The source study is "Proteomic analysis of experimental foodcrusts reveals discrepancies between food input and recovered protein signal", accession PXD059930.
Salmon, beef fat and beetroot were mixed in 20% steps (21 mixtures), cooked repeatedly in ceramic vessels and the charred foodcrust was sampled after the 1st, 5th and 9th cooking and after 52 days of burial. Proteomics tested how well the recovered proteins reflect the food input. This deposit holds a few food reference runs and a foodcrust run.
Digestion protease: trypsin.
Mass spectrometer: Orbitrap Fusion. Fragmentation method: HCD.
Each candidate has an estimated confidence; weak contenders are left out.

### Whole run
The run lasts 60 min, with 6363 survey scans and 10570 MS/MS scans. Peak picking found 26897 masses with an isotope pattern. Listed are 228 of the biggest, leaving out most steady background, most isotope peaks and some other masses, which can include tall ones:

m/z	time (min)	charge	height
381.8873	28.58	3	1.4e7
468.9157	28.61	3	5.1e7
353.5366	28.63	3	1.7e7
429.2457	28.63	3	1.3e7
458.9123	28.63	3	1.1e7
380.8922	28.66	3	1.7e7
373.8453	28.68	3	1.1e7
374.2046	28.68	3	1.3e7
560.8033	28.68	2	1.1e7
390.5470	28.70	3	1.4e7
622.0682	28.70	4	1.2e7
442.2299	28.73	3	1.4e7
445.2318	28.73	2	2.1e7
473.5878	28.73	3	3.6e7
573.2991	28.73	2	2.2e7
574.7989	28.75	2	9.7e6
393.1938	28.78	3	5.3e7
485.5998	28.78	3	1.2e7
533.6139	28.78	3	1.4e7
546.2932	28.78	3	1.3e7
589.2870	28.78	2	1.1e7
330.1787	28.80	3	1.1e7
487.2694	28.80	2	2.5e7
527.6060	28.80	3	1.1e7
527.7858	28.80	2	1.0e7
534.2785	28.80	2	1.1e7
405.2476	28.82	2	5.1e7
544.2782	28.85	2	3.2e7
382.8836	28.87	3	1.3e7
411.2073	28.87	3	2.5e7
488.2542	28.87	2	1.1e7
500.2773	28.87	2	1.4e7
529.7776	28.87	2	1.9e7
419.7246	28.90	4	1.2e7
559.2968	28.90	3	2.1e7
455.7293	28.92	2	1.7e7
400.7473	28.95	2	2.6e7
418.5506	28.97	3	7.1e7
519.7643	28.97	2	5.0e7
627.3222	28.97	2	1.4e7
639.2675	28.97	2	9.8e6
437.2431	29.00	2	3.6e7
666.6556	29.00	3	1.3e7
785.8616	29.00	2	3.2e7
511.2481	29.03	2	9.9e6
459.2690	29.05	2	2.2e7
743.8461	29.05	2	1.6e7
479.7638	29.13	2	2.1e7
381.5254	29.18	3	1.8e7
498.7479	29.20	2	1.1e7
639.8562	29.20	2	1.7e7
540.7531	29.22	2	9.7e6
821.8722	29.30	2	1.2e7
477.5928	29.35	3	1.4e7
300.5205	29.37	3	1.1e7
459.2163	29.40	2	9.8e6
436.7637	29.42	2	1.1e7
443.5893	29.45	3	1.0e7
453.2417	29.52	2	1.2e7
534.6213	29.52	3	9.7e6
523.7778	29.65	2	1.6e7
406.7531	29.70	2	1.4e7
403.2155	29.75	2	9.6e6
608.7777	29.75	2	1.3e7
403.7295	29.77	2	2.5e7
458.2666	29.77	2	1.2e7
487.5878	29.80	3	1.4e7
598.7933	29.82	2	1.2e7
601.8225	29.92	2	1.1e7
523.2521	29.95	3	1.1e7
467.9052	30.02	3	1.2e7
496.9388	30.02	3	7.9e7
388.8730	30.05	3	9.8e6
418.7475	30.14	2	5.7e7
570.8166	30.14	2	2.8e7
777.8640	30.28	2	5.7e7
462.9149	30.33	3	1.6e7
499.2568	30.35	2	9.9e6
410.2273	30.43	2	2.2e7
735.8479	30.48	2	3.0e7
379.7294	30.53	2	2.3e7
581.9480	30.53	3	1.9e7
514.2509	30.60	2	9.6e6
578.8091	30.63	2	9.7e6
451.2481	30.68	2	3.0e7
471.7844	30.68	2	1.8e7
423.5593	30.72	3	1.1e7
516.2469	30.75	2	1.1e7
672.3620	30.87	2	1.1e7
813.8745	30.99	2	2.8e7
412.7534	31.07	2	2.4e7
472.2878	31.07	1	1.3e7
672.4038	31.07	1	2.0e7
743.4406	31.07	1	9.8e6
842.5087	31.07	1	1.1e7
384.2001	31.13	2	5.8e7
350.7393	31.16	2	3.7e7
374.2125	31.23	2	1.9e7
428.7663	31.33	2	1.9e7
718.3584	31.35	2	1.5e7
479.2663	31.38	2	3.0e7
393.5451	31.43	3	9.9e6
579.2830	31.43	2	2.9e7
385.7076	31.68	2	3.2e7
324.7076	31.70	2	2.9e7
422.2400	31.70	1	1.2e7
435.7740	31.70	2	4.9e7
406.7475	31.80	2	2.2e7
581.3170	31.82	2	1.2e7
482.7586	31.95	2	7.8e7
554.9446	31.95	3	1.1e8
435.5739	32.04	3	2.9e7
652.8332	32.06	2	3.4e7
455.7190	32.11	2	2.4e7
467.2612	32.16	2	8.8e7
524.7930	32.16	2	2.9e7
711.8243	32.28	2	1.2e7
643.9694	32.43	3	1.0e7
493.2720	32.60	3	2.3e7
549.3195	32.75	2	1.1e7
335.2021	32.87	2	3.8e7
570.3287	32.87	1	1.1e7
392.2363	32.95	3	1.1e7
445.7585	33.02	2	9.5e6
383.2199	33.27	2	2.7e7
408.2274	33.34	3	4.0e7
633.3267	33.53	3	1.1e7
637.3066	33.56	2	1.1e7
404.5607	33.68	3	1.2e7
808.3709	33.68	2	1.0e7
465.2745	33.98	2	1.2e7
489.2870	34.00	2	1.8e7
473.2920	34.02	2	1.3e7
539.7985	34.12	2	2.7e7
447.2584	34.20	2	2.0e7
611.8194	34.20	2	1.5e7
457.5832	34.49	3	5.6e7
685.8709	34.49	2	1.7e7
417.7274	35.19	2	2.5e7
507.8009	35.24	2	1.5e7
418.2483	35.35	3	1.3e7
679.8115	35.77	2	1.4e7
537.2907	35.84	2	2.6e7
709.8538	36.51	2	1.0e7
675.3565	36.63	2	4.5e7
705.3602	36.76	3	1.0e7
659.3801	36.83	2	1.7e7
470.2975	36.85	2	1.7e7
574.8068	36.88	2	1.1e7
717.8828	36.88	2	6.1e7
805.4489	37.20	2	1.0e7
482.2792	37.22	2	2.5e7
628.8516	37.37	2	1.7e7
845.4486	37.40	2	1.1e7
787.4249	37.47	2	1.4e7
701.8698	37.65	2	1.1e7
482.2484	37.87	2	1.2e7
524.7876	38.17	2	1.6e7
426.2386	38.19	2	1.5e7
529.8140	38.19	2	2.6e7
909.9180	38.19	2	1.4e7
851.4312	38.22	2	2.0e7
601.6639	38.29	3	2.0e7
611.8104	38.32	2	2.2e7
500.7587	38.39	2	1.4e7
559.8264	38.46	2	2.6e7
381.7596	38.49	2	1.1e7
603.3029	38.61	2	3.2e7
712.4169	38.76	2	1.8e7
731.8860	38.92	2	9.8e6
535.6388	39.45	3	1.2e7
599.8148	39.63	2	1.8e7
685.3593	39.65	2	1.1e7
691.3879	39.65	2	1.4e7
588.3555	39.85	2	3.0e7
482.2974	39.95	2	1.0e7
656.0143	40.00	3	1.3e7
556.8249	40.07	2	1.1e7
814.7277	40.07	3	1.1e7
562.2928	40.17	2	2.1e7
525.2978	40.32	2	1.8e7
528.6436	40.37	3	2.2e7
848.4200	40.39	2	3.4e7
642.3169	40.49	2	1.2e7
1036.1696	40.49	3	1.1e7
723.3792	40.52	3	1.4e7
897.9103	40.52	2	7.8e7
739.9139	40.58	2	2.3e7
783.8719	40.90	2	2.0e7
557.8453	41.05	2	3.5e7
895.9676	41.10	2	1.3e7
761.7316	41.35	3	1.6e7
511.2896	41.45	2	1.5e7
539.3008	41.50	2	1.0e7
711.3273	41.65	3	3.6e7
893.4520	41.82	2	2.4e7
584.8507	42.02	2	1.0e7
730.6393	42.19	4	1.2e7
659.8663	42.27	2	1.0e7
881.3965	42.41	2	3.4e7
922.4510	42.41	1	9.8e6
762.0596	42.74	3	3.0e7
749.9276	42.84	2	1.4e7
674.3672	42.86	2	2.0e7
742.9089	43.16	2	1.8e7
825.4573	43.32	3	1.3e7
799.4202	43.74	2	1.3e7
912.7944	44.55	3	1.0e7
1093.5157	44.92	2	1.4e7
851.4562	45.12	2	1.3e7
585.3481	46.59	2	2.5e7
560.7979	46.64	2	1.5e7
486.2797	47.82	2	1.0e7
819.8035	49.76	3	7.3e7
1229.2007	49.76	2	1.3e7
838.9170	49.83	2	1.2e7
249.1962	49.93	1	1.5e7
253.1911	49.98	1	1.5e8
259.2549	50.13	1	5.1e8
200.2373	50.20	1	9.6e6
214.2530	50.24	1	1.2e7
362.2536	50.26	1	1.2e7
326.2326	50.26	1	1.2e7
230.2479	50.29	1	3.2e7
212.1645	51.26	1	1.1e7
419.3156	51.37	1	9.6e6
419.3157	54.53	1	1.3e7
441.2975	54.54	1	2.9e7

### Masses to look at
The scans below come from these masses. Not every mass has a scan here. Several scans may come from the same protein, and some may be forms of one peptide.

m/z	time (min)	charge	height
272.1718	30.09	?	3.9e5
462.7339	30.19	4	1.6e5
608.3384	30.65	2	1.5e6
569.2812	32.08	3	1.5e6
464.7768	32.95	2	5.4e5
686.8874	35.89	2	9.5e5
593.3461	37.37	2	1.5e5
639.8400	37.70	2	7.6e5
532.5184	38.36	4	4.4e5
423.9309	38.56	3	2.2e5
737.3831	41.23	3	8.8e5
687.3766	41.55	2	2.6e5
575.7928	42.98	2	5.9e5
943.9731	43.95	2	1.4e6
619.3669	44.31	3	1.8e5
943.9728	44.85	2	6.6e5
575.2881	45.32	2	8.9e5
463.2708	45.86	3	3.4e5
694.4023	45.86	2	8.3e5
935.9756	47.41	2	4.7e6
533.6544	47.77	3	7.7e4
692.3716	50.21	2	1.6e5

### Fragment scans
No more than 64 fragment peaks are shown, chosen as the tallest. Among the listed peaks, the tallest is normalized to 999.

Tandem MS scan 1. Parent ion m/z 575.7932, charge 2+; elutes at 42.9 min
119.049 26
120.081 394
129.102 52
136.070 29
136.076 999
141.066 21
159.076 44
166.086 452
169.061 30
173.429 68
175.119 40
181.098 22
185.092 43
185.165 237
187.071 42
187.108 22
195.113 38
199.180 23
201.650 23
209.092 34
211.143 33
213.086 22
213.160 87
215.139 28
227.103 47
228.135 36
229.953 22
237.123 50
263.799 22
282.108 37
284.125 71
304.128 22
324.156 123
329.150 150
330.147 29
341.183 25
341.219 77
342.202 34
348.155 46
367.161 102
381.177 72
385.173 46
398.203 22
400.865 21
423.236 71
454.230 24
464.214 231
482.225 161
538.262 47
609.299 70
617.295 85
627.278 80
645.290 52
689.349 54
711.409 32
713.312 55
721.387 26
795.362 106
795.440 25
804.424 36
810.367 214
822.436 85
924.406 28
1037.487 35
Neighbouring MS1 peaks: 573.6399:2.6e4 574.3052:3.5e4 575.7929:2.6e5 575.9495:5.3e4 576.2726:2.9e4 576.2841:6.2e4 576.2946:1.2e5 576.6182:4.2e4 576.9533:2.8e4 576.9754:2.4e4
Explained peaks:
136.076 immonium Y
166.086 y1
120.081 immonium F
185.165 a2
810.367 y7
482.225 internal PPEGT
329.150 y2
324.156 internal PPE
213.160 b2
822.436 b8
341.219 b3
381.177 internal PPEG
284.125 internal PEG
713.312 y6
645.290 internal PPEGTY
227.103 internal PE
385.173 internal PEGT
159.076 internal GT
187.071 internal EG
195.113 internal PP
228.135 internal VQ
804.424 b8-H2O
1037.487 y9
209.092 internal PE-H2O
169.061 internal EG-H2O
721.387 b7
141.066 internal GT-H2O
Sequence: LVQPPEGTYF (99%)

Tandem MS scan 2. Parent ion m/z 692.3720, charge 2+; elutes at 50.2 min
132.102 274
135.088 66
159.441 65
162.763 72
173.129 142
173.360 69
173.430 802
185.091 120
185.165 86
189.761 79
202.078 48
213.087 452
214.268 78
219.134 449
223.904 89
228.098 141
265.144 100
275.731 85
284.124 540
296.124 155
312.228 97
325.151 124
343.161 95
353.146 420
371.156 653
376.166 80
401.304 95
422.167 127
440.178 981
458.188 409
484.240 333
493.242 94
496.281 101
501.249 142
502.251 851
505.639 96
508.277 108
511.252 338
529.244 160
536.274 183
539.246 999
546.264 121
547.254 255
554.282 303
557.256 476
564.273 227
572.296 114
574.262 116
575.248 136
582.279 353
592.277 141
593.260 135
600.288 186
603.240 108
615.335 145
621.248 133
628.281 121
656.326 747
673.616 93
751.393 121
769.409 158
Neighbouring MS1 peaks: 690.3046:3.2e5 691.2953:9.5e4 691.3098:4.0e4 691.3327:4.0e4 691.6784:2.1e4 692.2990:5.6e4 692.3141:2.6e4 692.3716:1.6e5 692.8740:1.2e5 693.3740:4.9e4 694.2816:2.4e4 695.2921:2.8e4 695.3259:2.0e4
Explained peaks:
539.246 b6-H2O
440.178 b5-H2O
502.251 y5
656.326 b7
371.156 b4
284.124 internal PDA
557.256 b6
213.087 b2
219.134 y2
353.146 b4-H2O
458.188 b5
484.240 y5-H2O
132.102 y1
769.409 b8
296.124 b3-H2O
615.335 y6
751.393 b8-H2O
185.091 a2
312.228 internal VVL
343.161 a4
Sequence: [-17.0265]-QTTGSVVLIPDASL (99%)

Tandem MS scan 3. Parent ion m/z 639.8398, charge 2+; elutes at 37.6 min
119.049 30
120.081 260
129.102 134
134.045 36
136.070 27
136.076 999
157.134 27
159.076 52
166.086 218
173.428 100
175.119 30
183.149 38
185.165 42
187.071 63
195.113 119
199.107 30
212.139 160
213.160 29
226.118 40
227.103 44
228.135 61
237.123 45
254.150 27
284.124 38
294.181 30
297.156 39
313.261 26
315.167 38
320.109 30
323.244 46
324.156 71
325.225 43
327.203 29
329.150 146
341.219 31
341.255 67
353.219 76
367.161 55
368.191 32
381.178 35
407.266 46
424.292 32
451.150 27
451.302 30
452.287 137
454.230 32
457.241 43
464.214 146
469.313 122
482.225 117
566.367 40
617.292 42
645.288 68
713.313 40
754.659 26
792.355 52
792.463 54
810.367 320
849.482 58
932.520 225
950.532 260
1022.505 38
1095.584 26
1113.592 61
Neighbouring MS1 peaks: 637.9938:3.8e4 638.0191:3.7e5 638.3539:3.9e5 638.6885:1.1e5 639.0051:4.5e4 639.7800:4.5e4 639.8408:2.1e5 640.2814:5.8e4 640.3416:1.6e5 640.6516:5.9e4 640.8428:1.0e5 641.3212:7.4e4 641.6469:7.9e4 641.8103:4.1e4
Against scan 1, this peptide measures about 128.09 Da heavier. Recurring here: scan 1's y1, y2, y6 and y7. Moved by the same mass: scan 1's b2 to 341.255 (b3 here), b3 to 469.313 (b4 here), b7 to 849.482 (b8 here), b8 to 950.532 (b9 here).
Explained peaks:
136.076 immonium Y
810.367 y7
120.081 immonium F
950.532 b9
932.520 b9-H2O
166.086 y1
329.150 y2
452.287 b4-NH3
469.313 b4
195.113 internal PP
482.225 internal PPEGT
324.156 internal PPE
645.288 internal PPEGTY
341.255 b3
187.071 internal EG
1113.592 b10
228.135 internal VQ
849.482 b8
792.463 b7
792.355 y7-H2O
159.076 internal GT
323.244 b3-H2O
227.103 internal PE
185.165 internal LV-CO
713.313 y6
226.118 internal QP
566.367 b5
284.124 internal PEG
381.178 internal PPEG
341.219 internal LVQ
451.302 b4-H2O
199.107 internal PE-CO
213.160 internal LV
313.261 a3
1095.584 b10-H2O
Sequence: KLVQPPEGTYF (99%)

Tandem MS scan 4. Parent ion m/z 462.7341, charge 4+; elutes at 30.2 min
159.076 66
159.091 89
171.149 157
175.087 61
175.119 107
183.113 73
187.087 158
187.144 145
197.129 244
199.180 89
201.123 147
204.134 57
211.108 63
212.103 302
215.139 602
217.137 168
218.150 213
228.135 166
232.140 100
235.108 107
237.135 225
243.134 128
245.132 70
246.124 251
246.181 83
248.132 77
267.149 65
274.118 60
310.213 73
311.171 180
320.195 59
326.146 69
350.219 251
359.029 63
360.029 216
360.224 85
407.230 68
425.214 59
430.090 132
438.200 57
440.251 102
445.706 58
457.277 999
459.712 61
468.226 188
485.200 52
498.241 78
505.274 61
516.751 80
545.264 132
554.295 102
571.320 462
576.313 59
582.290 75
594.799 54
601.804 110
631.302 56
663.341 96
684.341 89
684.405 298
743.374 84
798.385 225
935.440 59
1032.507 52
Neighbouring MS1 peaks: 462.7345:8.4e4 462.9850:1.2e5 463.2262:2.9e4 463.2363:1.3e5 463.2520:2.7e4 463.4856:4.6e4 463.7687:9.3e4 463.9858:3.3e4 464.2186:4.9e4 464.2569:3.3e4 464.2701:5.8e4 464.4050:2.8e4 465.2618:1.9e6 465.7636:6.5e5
Explained peaks:
246.124 a2
798.385 y7
468.226 y8++
545.264 y10++
601.804 y11++
175.119 y1
232.140 y2
684.341 y6
159.091 immonium W
516.751 y9++
498.241 y4
459.712 y8-NH3++
274.118 b2
935.440 y8
Sequence: SWTGTIIGPHNSVHEGR (99%)

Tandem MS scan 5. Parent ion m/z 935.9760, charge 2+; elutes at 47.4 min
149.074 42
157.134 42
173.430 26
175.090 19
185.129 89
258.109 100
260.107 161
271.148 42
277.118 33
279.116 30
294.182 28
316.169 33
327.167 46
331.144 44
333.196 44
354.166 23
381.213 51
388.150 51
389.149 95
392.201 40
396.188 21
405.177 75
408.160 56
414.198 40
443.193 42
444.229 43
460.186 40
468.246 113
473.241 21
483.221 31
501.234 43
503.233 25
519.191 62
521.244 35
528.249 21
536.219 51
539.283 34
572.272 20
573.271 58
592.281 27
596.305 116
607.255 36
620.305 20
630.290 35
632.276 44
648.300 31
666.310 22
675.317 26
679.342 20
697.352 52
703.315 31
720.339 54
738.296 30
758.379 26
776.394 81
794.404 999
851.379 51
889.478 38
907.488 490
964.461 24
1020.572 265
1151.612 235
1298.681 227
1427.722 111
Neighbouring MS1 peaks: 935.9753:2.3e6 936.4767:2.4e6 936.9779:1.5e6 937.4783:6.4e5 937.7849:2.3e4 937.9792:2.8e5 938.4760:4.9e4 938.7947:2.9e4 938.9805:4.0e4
Explained peaks:
907.488 y9
1020.572 y10
1151.612 y11
1298.681 y12
1427.722 y13
389.149 internal MQE
185.129 b2
405.177 internal QEF
573.271 b5
408.160 internal EFM
720.339 b6
851.379 b7
536.219 internal MQEF
331.144 internal AMQ
444.229 b4
157.134 a2
460.186 internal AMQE
392.201 internal FML
889.478 y9-H2O
521.244 internal EFML
316.169 b3
703.315 b6-NH3
294.182 y2
964.461 b8
Sequence: LAMQEFMLTPVGASTFK (70%); alternatively anything else (30%)

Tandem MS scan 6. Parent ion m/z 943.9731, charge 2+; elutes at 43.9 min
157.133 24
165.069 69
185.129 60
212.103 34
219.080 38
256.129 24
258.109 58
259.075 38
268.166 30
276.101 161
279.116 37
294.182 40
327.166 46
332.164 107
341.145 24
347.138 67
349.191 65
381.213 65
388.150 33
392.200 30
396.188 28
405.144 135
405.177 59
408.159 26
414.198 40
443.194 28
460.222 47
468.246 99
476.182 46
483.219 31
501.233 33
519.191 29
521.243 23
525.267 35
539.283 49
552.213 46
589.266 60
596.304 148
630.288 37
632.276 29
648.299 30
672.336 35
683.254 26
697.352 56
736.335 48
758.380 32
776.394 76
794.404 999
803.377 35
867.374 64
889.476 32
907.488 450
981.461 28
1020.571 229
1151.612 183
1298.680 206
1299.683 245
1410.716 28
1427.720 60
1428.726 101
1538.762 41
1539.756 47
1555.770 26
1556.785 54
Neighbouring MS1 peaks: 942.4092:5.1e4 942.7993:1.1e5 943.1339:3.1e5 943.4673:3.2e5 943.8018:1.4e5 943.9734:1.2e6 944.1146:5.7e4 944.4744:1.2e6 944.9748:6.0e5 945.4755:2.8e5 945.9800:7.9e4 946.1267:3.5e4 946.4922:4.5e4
Explained peaks:
907.488 y9
1299.683 y12 M+1
1020.571 y10
1298.680 y12
1151.612 y11
405.144 internal M[+15.9949]QE
332.164 b3
1428.726 b14-CH4SO
347.138 internal AM[+15.9949]Q
867.374 b7
185.129 b2
1427.720 y13
589.266 b5
405.177 internal QEF
736.335 b6
460.222 b4
1539.756 y14-NH3 M+1
552.213 internal M[+15.9949]QEF
476.182 internal AM[+15.9949]QE
1538.762 y14-NH3
294.182 y2
525.267 b5-CH4SO
672.336 b6-CH4SO
803.377 b7-CH4SO
889.476 y9-H2O
268.166 b3-CH4SO
392.200 internal FML
443.194 b4-NH3
408.159 internal EFM
1555.770 y14
157.133 a2
521.243 internal EFML
Sequence: LAM[+15.9949]QEFMLTPVGASTFK (40%); alternatively LAM[+15.9949]QEFMTLPVGASTFK (30%); alternatively anything else (30%)
These differ by one swap of neighbours.

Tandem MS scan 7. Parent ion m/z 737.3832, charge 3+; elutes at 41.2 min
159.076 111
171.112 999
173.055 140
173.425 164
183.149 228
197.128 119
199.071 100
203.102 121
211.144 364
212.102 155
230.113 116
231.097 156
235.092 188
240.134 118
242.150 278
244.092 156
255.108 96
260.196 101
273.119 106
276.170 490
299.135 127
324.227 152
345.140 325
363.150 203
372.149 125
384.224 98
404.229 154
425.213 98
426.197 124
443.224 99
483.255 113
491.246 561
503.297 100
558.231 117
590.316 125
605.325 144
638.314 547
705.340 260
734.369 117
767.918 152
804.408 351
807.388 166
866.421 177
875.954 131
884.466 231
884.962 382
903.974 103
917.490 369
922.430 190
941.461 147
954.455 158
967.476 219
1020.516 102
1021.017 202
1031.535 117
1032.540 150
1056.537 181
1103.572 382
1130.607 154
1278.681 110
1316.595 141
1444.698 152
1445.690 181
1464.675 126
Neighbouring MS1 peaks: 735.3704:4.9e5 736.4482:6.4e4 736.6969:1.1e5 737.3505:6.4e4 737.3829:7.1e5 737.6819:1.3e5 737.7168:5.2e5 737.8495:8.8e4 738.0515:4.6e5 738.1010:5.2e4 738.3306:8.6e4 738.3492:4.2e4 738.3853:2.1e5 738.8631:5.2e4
Explained peaks: -
Sequence: none found

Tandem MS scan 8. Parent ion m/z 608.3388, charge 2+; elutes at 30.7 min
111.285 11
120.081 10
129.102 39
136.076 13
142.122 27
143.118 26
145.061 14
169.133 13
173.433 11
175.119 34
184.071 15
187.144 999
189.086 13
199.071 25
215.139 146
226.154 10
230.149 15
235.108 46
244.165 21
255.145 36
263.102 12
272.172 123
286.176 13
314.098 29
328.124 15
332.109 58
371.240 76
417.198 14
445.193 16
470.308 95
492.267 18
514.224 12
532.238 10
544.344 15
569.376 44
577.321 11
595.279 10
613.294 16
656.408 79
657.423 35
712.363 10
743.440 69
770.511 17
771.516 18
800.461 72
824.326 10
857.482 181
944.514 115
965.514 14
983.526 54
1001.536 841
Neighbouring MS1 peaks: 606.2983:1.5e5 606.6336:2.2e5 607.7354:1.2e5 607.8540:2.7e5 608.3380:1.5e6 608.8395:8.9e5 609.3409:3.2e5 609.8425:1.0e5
Explained peaks:
187.144 a2
1001.536 y11
857.482 y9
215.139 b2
272.172 y2
470.308 y4
656.408 y6
371.240 y3
800.461 y8
743.440 y7
983.526 y11-H2O
569.376 y5
255.145 y2-NH3
175.119 y1
244.165 a3
492.267 y11-H2O++
145.061 internal GS
286.176 internal SVV
Sequence: TIGSGGSSVVVPR (85%); alternatively TLGSGGSSVVVPR (10%)
I/L variants: identical fragment masses.

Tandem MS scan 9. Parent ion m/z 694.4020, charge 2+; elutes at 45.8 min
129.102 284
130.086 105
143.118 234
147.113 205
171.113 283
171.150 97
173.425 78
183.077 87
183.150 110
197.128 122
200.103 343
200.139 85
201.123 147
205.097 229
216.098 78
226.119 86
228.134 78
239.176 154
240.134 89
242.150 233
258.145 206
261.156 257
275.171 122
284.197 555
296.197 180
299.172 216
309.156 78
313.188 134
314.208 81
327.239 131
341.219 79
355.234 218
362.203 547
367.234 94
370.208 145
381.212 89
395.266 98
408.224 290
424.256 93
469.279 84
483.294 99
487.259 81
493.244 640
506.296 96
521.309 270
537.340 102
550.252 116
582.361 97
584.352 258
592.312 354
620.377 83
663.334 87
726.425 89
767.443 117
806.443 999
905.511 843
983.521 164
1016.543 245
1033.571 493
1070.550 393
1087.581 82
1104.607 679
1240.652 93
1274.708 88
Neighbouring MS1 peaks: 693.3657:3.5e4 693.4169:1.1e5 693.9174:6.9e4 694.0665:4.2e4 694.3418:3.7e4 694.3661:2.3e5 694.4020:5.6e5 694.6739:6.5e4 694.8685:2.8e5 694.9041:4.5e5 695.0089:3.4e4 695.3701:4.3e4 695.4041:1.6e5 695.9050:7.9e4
Explained peaks:
806.443 y7
905.511 y8
1104.607 y10
493.244 y4
284.197 b3
362.203 y3
1033.571 y9
592.312 y5
200.103 internal AQ
129.102 y1-H2O
171.113 b2
1016.543 y9-NH3
143.118 a2
242.150 internal GIA
355.234 b4
299.172 internal AQV
258.145 y2-NH3
147.113 y1
296.197 internal VLT-H2O
201.123 internal TV
370.208 internal GIAQ
313.188 internal IAQ
327.239 a4
275.171 y2
130.086 y1-NH3
483.294 b5
582.361 b6
1274.708 y12
200.139 internal QV-CO
1087.581 y10-NH3
314.208 internal VLT
341.219 internal QVL
216.098 internal SQ
228.134 internal QV
Sequence: LGIAQVLTVMSQK (99%)

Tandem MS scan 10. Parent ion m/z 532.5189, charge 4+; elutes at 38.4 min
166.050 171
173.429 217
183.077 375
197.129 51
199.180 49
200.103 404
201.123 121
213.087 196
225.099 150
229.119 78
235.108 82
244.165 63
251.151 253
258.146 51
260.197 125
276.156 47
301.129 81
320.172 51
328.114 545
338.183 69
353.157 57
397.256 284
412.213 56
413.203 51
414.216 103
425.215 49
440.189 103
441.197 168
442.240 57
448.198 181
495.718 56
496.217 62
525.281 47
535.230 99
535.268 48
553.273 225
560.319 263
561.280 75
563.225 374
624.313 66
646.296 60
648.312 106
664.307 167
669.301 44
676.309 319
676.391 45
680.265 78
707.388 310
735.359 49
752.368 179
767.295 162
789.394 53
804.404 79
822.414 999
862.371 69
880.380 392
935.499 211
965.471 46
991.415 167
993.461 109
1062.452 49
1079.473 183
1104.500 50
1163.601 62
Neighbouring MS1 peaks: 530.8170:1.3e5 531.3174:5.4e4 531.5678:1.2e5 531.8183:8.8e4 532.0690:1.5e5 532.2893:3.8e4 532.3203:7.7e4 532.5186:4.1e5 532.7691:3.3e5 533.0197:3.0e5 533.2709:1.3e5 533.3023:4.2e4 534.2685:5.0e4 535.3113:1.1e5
Explained peaks:
822.414 y6
328.114 internal PDD
200.103 b2
183.077 b2-NH3
563.225 internal DFYH
707.388 y5
397.256 y3
560.319 y4
935.499 y7
1079.473 b10
448.198 internal FYH
752.368 b7
441.197 internal PDDL
260.197 y2
414.216 internal YHL
440.189 internal SHSQ
804.404 y6-H2O
561.280 internal FYHL
338.183 internal ISH
624.313 b6
1163.601 y9
353.157 internal HSQ
320.172 internal ISH-H2O
1062.452 b10-NH3
425.215 b8++
Sequence: AQISHSQPDDLIDFYHLK (99%)

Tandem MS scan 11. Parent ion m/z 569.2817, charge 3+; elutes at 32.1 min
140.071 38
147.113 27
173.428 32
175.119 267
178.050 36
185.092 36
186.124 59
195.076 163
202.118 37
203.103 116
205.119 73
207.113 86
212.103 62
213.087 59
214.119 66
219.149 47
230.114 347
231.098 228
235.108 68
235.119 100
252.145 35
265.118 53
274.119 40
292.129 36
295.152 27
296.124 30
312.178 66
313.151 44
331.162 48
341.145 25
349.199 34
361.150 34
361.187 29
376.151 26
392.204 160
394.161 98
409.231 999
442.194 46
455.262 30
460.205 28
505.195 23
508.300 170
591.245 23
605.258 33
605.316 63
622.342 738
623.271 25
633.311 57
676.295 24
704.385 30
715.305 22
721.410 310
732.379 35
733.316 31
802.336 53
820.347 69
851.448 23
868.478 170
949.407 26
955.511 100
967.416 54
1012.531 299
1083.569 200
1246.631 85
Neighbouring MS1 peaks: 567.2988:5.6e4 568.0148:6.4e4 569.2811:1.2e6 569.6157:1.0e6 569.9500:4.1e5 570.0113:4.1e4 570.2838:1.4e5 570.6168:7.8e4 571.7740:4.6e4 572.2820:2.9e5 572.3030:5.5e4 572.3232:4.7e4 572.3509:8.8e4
Explained peaks:
409.231 y3
622.342 y5
230.114 b2
721.410 y6
1012.531 y9
175.119 y1
231.098 internal TE
1083.569 y10
508.300 y4
868.478 y7
392.204 y3-NH3
203.103 internal TE-CO
955.511 y8
235.119 internal PH
394.161 internal TEY
207.113 internal YA-CO
1246.631 y11
205.119 y3++
820.347 b8-H2O
235.108 internal YA
214.119 internal VN
312.178 y2
605.316 y5-NH3
212.103 b2-H2O
186.124 internal VN-CO
213.087 b2-NH3
967.416 b9-H2O
331.162 b3
442.194 b4-H2O
313.151 b3-H2O
202.118 a2
292.129 internal YAG
605.258 b5-H2O
733.316 b7-H2O
704.385 y6-NH3
361.187 internal FVN
460.205 b4
295.152 y2-NH3
376.151 internal TEY-H2O
623.271 b5
676.295 b6-H2O
851.448 y7-NH3
Sequence: TQTEYAGSFVNVPHR (99%)

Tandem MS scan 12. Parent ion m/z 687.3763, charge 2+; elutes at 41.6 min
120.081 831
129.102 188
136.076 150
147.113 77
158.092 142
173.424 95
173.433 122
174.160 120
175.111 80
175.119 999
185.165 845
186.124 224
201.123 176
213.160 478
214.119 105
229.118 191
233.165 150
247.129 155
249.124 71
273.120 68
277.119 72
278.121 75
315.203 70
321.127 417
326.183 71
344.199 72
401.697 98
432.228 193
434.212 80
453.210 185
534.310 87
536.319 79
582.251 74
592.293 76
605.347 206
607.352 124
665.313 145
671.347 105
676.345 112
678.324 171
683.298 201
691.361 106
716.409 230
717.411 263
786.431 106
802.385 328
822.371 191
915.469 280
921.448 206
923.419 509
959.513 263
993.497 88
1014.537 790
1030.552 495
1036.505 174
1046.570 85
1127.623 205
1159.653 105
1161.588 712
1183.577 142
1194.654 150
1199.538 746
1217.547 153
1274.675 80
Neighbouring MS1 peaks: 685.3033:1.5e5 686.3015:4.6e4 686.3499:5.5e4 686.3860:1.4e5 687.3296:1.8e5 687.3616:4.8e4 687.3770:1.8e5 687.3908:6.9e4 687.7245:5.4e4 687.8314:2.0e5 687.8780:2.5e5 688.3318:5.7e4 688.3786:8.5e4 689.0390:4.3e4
Explained peaks:
185.165 a2
1014.537 b9
1161.588 y10
1030.552 y9
213.160 b2
959.513 y8
1127.623 b10
229.118 y2-H2O
247.129 y2
786.431 b7
1274.675 y11
344.199 b3
Sequence: VIMATNRIDILD (50%); alternatively VLMATNRIDILD (50%)
I/L variants: identical fragment masses.

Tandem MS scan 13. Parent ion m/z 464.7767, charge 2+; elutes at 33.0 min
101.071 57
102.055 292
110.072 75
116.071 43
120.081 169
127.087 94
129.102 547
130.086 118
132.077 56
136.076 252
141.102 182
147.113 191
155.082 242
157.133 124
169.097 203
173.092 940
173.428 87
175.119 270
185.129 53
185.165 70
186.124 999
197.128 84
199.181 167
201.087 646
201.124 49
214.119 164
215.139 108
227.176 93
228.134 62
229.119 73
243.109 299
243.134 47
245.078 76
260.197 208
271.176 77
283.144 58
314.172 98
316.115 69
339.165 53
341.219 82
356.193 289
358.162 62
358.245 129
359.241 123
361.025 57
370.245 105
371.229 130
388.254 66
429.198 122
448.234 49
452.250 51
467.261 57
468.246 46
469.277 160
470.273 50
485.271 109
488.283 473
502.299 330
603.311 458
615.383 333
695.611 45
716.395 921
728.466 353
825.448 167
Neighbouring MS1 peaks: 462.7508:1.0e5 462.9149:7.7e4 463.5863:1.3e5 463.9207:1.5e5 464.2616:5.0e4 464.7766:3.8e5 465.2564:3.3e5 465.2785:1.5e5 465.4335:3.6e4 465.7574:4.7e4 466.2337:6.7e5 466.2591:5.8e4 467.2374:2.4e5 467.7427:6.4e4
Explained peaks:
173.092 a2
201.087 b2
129.102 y1-H2O
728.466 y6
615.383 y5
502.299 y4
102.055 immonium E
356.193 internal LNQ
260.197 y2
147.113 y1
469.277 internal LLNQ
371.229 y3-NH3
130.086 y1-NH3
485.271 y4-NH3
370.245 y3-H2O
314.172 b3
341.219 internal LLN
388.254 y3
101.071 immonium Q
Sequence: AELLNQLK (95%)

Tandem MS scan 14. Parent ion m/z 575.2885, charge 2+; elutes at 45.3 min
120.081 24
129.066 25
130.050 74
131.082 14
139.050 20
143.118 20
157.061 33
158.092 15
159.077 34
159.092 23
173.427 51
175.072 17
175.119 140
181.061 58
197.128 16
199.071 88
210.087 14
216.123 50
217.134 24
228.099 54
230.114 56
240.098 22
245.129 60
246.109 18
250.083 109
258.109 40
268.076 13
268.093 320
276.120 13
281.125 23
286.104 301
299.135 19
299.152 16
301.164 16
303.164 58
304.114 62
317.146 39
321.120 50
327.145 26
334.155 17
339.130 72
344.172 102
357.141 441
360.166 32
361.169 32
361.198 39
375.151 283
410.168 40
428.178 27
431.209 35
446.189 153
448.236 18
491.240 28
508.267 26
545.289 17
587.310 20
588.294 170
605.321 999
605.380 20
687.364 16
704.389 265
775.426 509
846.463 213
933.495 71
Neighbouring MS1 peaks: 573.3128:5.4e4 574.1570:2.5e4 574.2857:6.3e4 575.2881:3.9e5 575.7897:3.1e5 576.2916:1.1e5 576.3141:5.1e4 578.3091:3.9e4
Explained peaks:
605.321 y4
775.426 y6
357.141 b4-H2O
286.104 b3-H2O
375.151 b4
704.389 y5
846.463 y7
588.294 y4-NH3
446.189 b5
175.119 y1
344.172 y2-NH3
199.071 b2-H2O
130.050 b1
933.495 y8
304.114 b3
245.129 internal PF
230.114 internal SAA
228.099 internal SSA-H2O
361.198 y2
317.146 internal SSAA
431.209 internal PFW
159.077 internal SA
157.061 internal SS-H2O
491.240 y3-NH3
428.178 b5-H2O
508.267 y3
120.081 immonium F
217.134 internal PF-CO
159.092 immonium W
587.310 y4-H2O
246.109 internal SSA
334.155 internal FW
175.072 internal SS
687.364 y5-NH3
197.128 internal VP
158.092 y1-NH3
131.082 internal SA-CO
276.120 a3
Sequence: [+42.0106]-SSSAAVPFWR (99%)

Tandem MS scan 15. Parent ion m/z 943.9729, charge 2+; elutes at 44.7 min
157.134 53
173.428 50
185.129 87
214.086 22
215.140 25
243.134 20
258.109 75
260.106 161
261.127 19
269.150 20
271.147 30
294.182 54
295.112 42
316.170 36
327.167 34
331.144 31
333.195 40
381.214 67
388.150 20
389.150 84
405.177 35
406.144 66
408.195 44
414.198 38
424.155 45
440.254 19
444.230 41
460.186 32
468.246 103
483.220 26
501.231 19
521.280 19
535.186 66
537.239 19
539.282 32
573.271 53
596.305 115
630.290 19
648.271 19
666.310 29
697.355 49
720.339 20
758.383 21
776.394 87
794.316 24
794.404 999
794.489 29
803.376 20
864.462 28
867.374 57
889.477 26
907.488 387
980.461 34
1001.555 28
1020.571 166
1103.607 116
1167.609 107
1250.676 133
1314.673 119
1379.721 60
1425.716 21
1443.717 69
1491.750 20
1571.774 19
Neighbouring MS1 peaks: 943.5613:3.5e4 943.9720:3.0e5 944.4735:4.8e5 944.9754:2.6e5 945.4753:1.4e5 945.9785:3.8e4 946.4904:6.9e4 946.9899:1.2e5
Explained peaks:
907.488 y9
1020.571 y10
1250.676 y12-CH4SO
1314.673 y12
1103.607 y11-CH4SO
1167.609 y11
185.129 b2
389.150 internal MQE
1443.717 y13
406.144 internal EFM[+15.9949]-H2O
1379.721 y13-CH4SO
867.374 b7
294.182 y2
573.271 b5
157.134 a2
424.155 internal EFM[+15.9949]
408.195 internal FM[+15.9949]L
444.230 b4
316.170 b3
405.177 internal QEF
980.461 b8
460.186 internal AMQE
331.144 internal AMQ
889.477 y9-H2O
1425.716 y13-H2O
803.376 b7-CH4SO
720.339 b6
537.239 internal EFM[+15.9949]L
1571.774 y14
Sequence: LAMQEFM[+15.9949]LTPVGASTFK (60%); alternatively LAMQEFM[+15.9949]TLPVGASTFK (15%); alternatively anything else (25%)
These differ by one swap of neighbours.

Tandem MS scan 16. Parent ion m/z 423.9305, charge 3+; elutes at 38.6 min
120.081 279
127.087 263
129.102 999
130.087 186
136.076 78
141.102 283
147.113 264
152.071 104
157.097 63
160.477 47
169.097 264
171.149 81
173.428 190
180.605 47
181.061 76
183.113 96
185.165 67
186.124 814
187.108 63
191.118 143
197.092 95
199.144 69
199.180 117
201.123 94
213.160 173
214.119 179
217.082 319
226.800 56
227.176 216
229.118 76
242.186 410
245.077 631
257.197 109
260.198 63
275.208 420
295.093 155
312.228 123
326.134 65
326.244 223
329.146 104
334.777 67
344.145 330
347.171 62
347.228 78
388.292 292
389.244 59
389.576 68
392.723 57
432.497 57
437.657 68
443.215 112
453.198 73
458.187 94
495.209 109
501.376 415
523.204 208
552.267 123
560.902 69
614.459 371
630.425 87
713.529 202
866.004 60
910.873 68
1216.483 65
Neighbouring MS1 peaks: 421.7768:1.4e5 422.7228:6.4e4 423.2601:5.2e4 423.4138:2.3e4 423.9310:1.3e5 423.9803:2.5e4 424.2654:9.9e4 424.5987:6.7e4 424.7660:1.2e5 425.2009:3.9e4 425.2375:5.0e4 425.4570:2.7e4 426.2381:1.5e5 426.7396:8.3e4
Explained peaks:
129.102 y1-H2O
186.124 a2
275.208 y2
501.376 y4
614.459 y5
344.145 internal VDE
388.292 y3
147.113 y1
326.244 internal VLL
713.529 y6
130.087 y1-NH3
214.119 b2
312.228 internal VVL
443.215 internal VDEV
257.197 y2-H2O
329.146 b3
197.092 b2-NH3
458.187 b4
326.134 internal VDE-H2O
Sequence: NVDEVVLLLKK (99%)

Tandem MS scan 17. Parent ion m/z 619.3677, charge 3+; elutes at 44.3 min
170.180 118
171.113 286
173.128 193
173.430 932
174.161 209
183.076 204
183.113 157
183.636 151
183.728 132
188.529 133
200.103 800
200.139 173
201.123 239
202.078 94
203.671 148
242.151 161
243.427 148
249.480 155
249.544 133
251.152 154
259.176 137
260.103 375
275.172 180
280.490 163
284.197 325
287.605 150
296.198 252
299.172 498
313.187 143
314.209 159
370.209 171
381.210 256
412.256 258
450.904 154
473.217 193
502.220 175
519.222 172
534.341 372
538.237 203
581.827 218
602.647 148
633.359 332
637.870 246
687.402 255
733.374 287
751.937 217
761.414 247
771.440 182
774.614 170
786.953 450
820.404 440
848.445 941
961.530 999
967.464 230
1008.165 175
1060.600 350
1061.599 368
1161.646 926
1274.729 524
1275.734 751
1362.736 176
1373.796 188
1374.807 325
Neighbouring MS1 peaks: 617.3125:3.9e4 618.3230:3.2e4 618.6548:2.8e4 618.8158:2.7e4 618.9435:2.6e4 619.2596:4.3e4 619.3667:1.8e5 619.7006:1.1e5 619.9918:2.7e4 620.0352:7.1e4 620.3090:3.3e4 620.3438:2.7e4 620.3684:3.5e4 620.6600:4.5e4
Explained peaks:
961.530 y8
848.445 y7
1161.646 y10
1275.734 y11 M+1
1274.729 y11
299.172 internal AQV
786.953 y14++
1061.599 y9 M+1
1060.600 y9
633.359 y5
284.197 b3
171.113 b2
412.256 internal IAQV
381.210 y6++
687.402 y12++
296.198 internal VLT-H2O
761.414 y6
637.870 y11++
1373.796 y12
370.209 internal GIAQ
242.151 internal GIA
314.209 internal VLT
313.187 internal IAQ
Sequence: LGIAQVLTVISQTQKEK (99%)

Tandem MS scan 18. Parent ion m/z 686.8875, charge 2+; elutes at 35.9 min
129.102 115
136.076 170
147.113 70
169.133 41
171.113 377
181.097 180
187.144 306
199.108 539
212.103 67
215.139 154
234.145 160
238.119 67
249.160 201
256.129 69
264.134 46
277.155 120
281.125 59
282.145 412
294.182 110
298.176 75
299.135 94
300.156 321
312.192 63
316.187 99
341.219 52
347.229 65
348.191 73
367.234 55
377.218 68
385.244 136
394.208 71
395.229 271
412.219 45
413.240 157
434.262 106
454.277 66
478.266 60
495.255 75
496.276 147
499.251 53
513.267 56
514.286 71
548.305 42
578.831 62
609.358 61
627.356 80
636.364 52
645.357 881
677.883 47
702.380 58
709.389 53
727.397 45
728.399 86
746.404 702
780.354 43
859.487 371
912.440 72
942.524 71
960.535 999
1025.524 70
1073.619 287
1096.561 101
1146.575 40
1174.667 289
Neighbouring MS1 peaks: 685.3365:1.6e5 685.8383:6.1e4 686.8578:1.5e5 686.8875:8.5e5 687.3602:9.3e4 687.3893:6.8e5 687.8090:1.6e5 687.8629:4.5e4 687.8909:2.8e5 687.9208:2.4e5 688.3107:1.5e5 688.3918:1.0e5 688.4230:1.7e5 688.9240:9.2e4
Explained peaks: -
Sequence: none found

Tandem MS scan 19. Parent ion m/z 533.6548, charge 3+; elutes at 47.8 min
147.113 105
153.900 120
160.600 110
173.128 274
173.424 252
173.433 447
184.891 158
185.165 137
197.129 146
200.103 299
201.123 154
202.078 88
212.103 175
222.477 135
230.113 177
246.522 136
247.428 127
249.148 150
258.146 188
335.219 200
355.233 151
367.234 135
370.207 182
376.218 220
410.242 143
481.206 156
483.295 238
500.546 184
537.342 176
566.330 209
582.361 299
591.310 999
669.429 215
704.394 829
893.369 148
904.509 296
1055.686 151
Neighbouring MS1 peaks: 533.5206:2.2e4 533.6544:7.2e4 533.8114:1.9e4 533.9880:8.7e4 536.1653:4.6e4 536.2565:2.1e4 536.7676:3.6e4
Relative to scan 17, the neutral mass is about 257.14 Da lighter. Shifted by that mass: scan 17's y5 to 376.218 (y3 here), y7 to 591.310 (y5 here), y8 to 704.394 (y6 here), y10 to 904.509 (y8 here).
Explained peaks:
591.310 y5
704.394 y6
582.361 b6
200.103 internal AQ
904.509 y8
173.128 internal TV-CO
483.295 b5
376.218 y3
258.146 y2-NH3
370.207 internal GIAQ
230.113 internal QT
212.103 internal QT-H2O
201.123 internal TV
355.233 b4
147.113 y1
Sequence: LGIAQVLTVISQTQK (98%)

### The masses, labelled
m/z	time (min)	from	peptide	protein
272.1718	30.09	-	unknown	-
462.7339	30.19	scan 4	SWTGTIIGPHNSVHEGR	UBC core domain-containing protein (A0A0J8B1V3)
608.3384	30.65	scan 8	TIGSGGSSVVVPR	UBC core domain-containing protein (A0A0J8B1V3)
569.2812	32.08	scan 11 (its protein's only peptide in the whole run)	TQTEYAGSFVNVPHR	PPO (A0A0U2DXN3) (rests on one peptide)
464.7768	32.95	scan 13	AELLNQLK	a variant or close relative of 60S ribosomal protein L35 (A0A0J8FP32)
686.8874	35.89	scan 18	unknown	-
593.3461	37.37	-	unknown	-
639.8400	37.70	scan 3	KLVQPPEGTYF	UBC core domain-containing protein (A0A0J8B1V3)
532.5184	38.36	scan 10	AQISHSQPDDLIDFYHLK	Coatomer subunit beta (A0A0J8BB80)
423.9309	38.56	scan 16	NVDEVVLLLKK	Coatomer subunit beta (A0A0J8BB80)
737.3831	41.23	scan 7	unknown	-
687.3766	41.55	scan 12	VIMATNRIDILD (I or L uncertain)	-
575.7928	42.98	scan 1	LVQPPEGTYF	UBC core domain-containing protein (A0A0J8B1V3)
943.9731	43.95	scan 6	LAM[+15.9949]QEFMLTPVGASTFK (only a guess)	-
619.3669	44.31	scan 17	LGIAQVLTVISQTQKEK	60S ribosomal protein L35 (A0A0J8FP32)
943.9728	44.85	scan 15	LAMQEFM[+15.9949]LTPVGASTFK (uncertain)	-
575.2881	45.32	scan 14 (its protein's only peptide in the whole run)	[+42.0106]-SSSAAVPFWR	ATP synthase subunit epsilon, mitochondrial (A0A0J8CI46) (rests on one peptide)
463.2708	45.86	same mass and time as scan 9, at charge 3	LGIAQVLTVMSQK	a variant or close relative of 60S ribosomal protein L35 (A0A0J8FP32)
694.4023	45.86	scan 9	LGIAQVLTVMSQK	a variant or close relative of 60S ribosomal protein L35 (A0A0J8FP32)
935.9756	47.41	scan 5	LAMQEFMLTPVGASTFK (uncertain)	-
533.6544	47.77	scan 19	LGIAQVLTVISQTQK	60S ribosomal protein L35 (A0A0J8FP32)
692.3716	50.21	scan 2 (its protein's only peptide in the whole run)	[-17.0265]-QTTGSVVLIPDASL	Probable quinone oxidoreductase (A0A0J8E6S4) (rests on one peptide)

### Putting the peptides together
- Scans 1, 3, 4 and 8: 4 peptides of UBC core domain-containing protein (BVRB_013610, A0A0J8B1V3). These scans cover residues 2-14, 48-64 and 136-146 of its 146 residues.
- Scans 9, 13, 17 and 19: 4 peptides of 60S ribosomal protein L35 (BVRB_2g037010, A0A0J8FP32) or of its close relatives.
- Scans 10 and 16: 2 peptides of Coatomer subunit beta (BVRB_7g177690, A0A0J8BB80). These scans cover residues 348-358 and 663-680 of its 949 residues.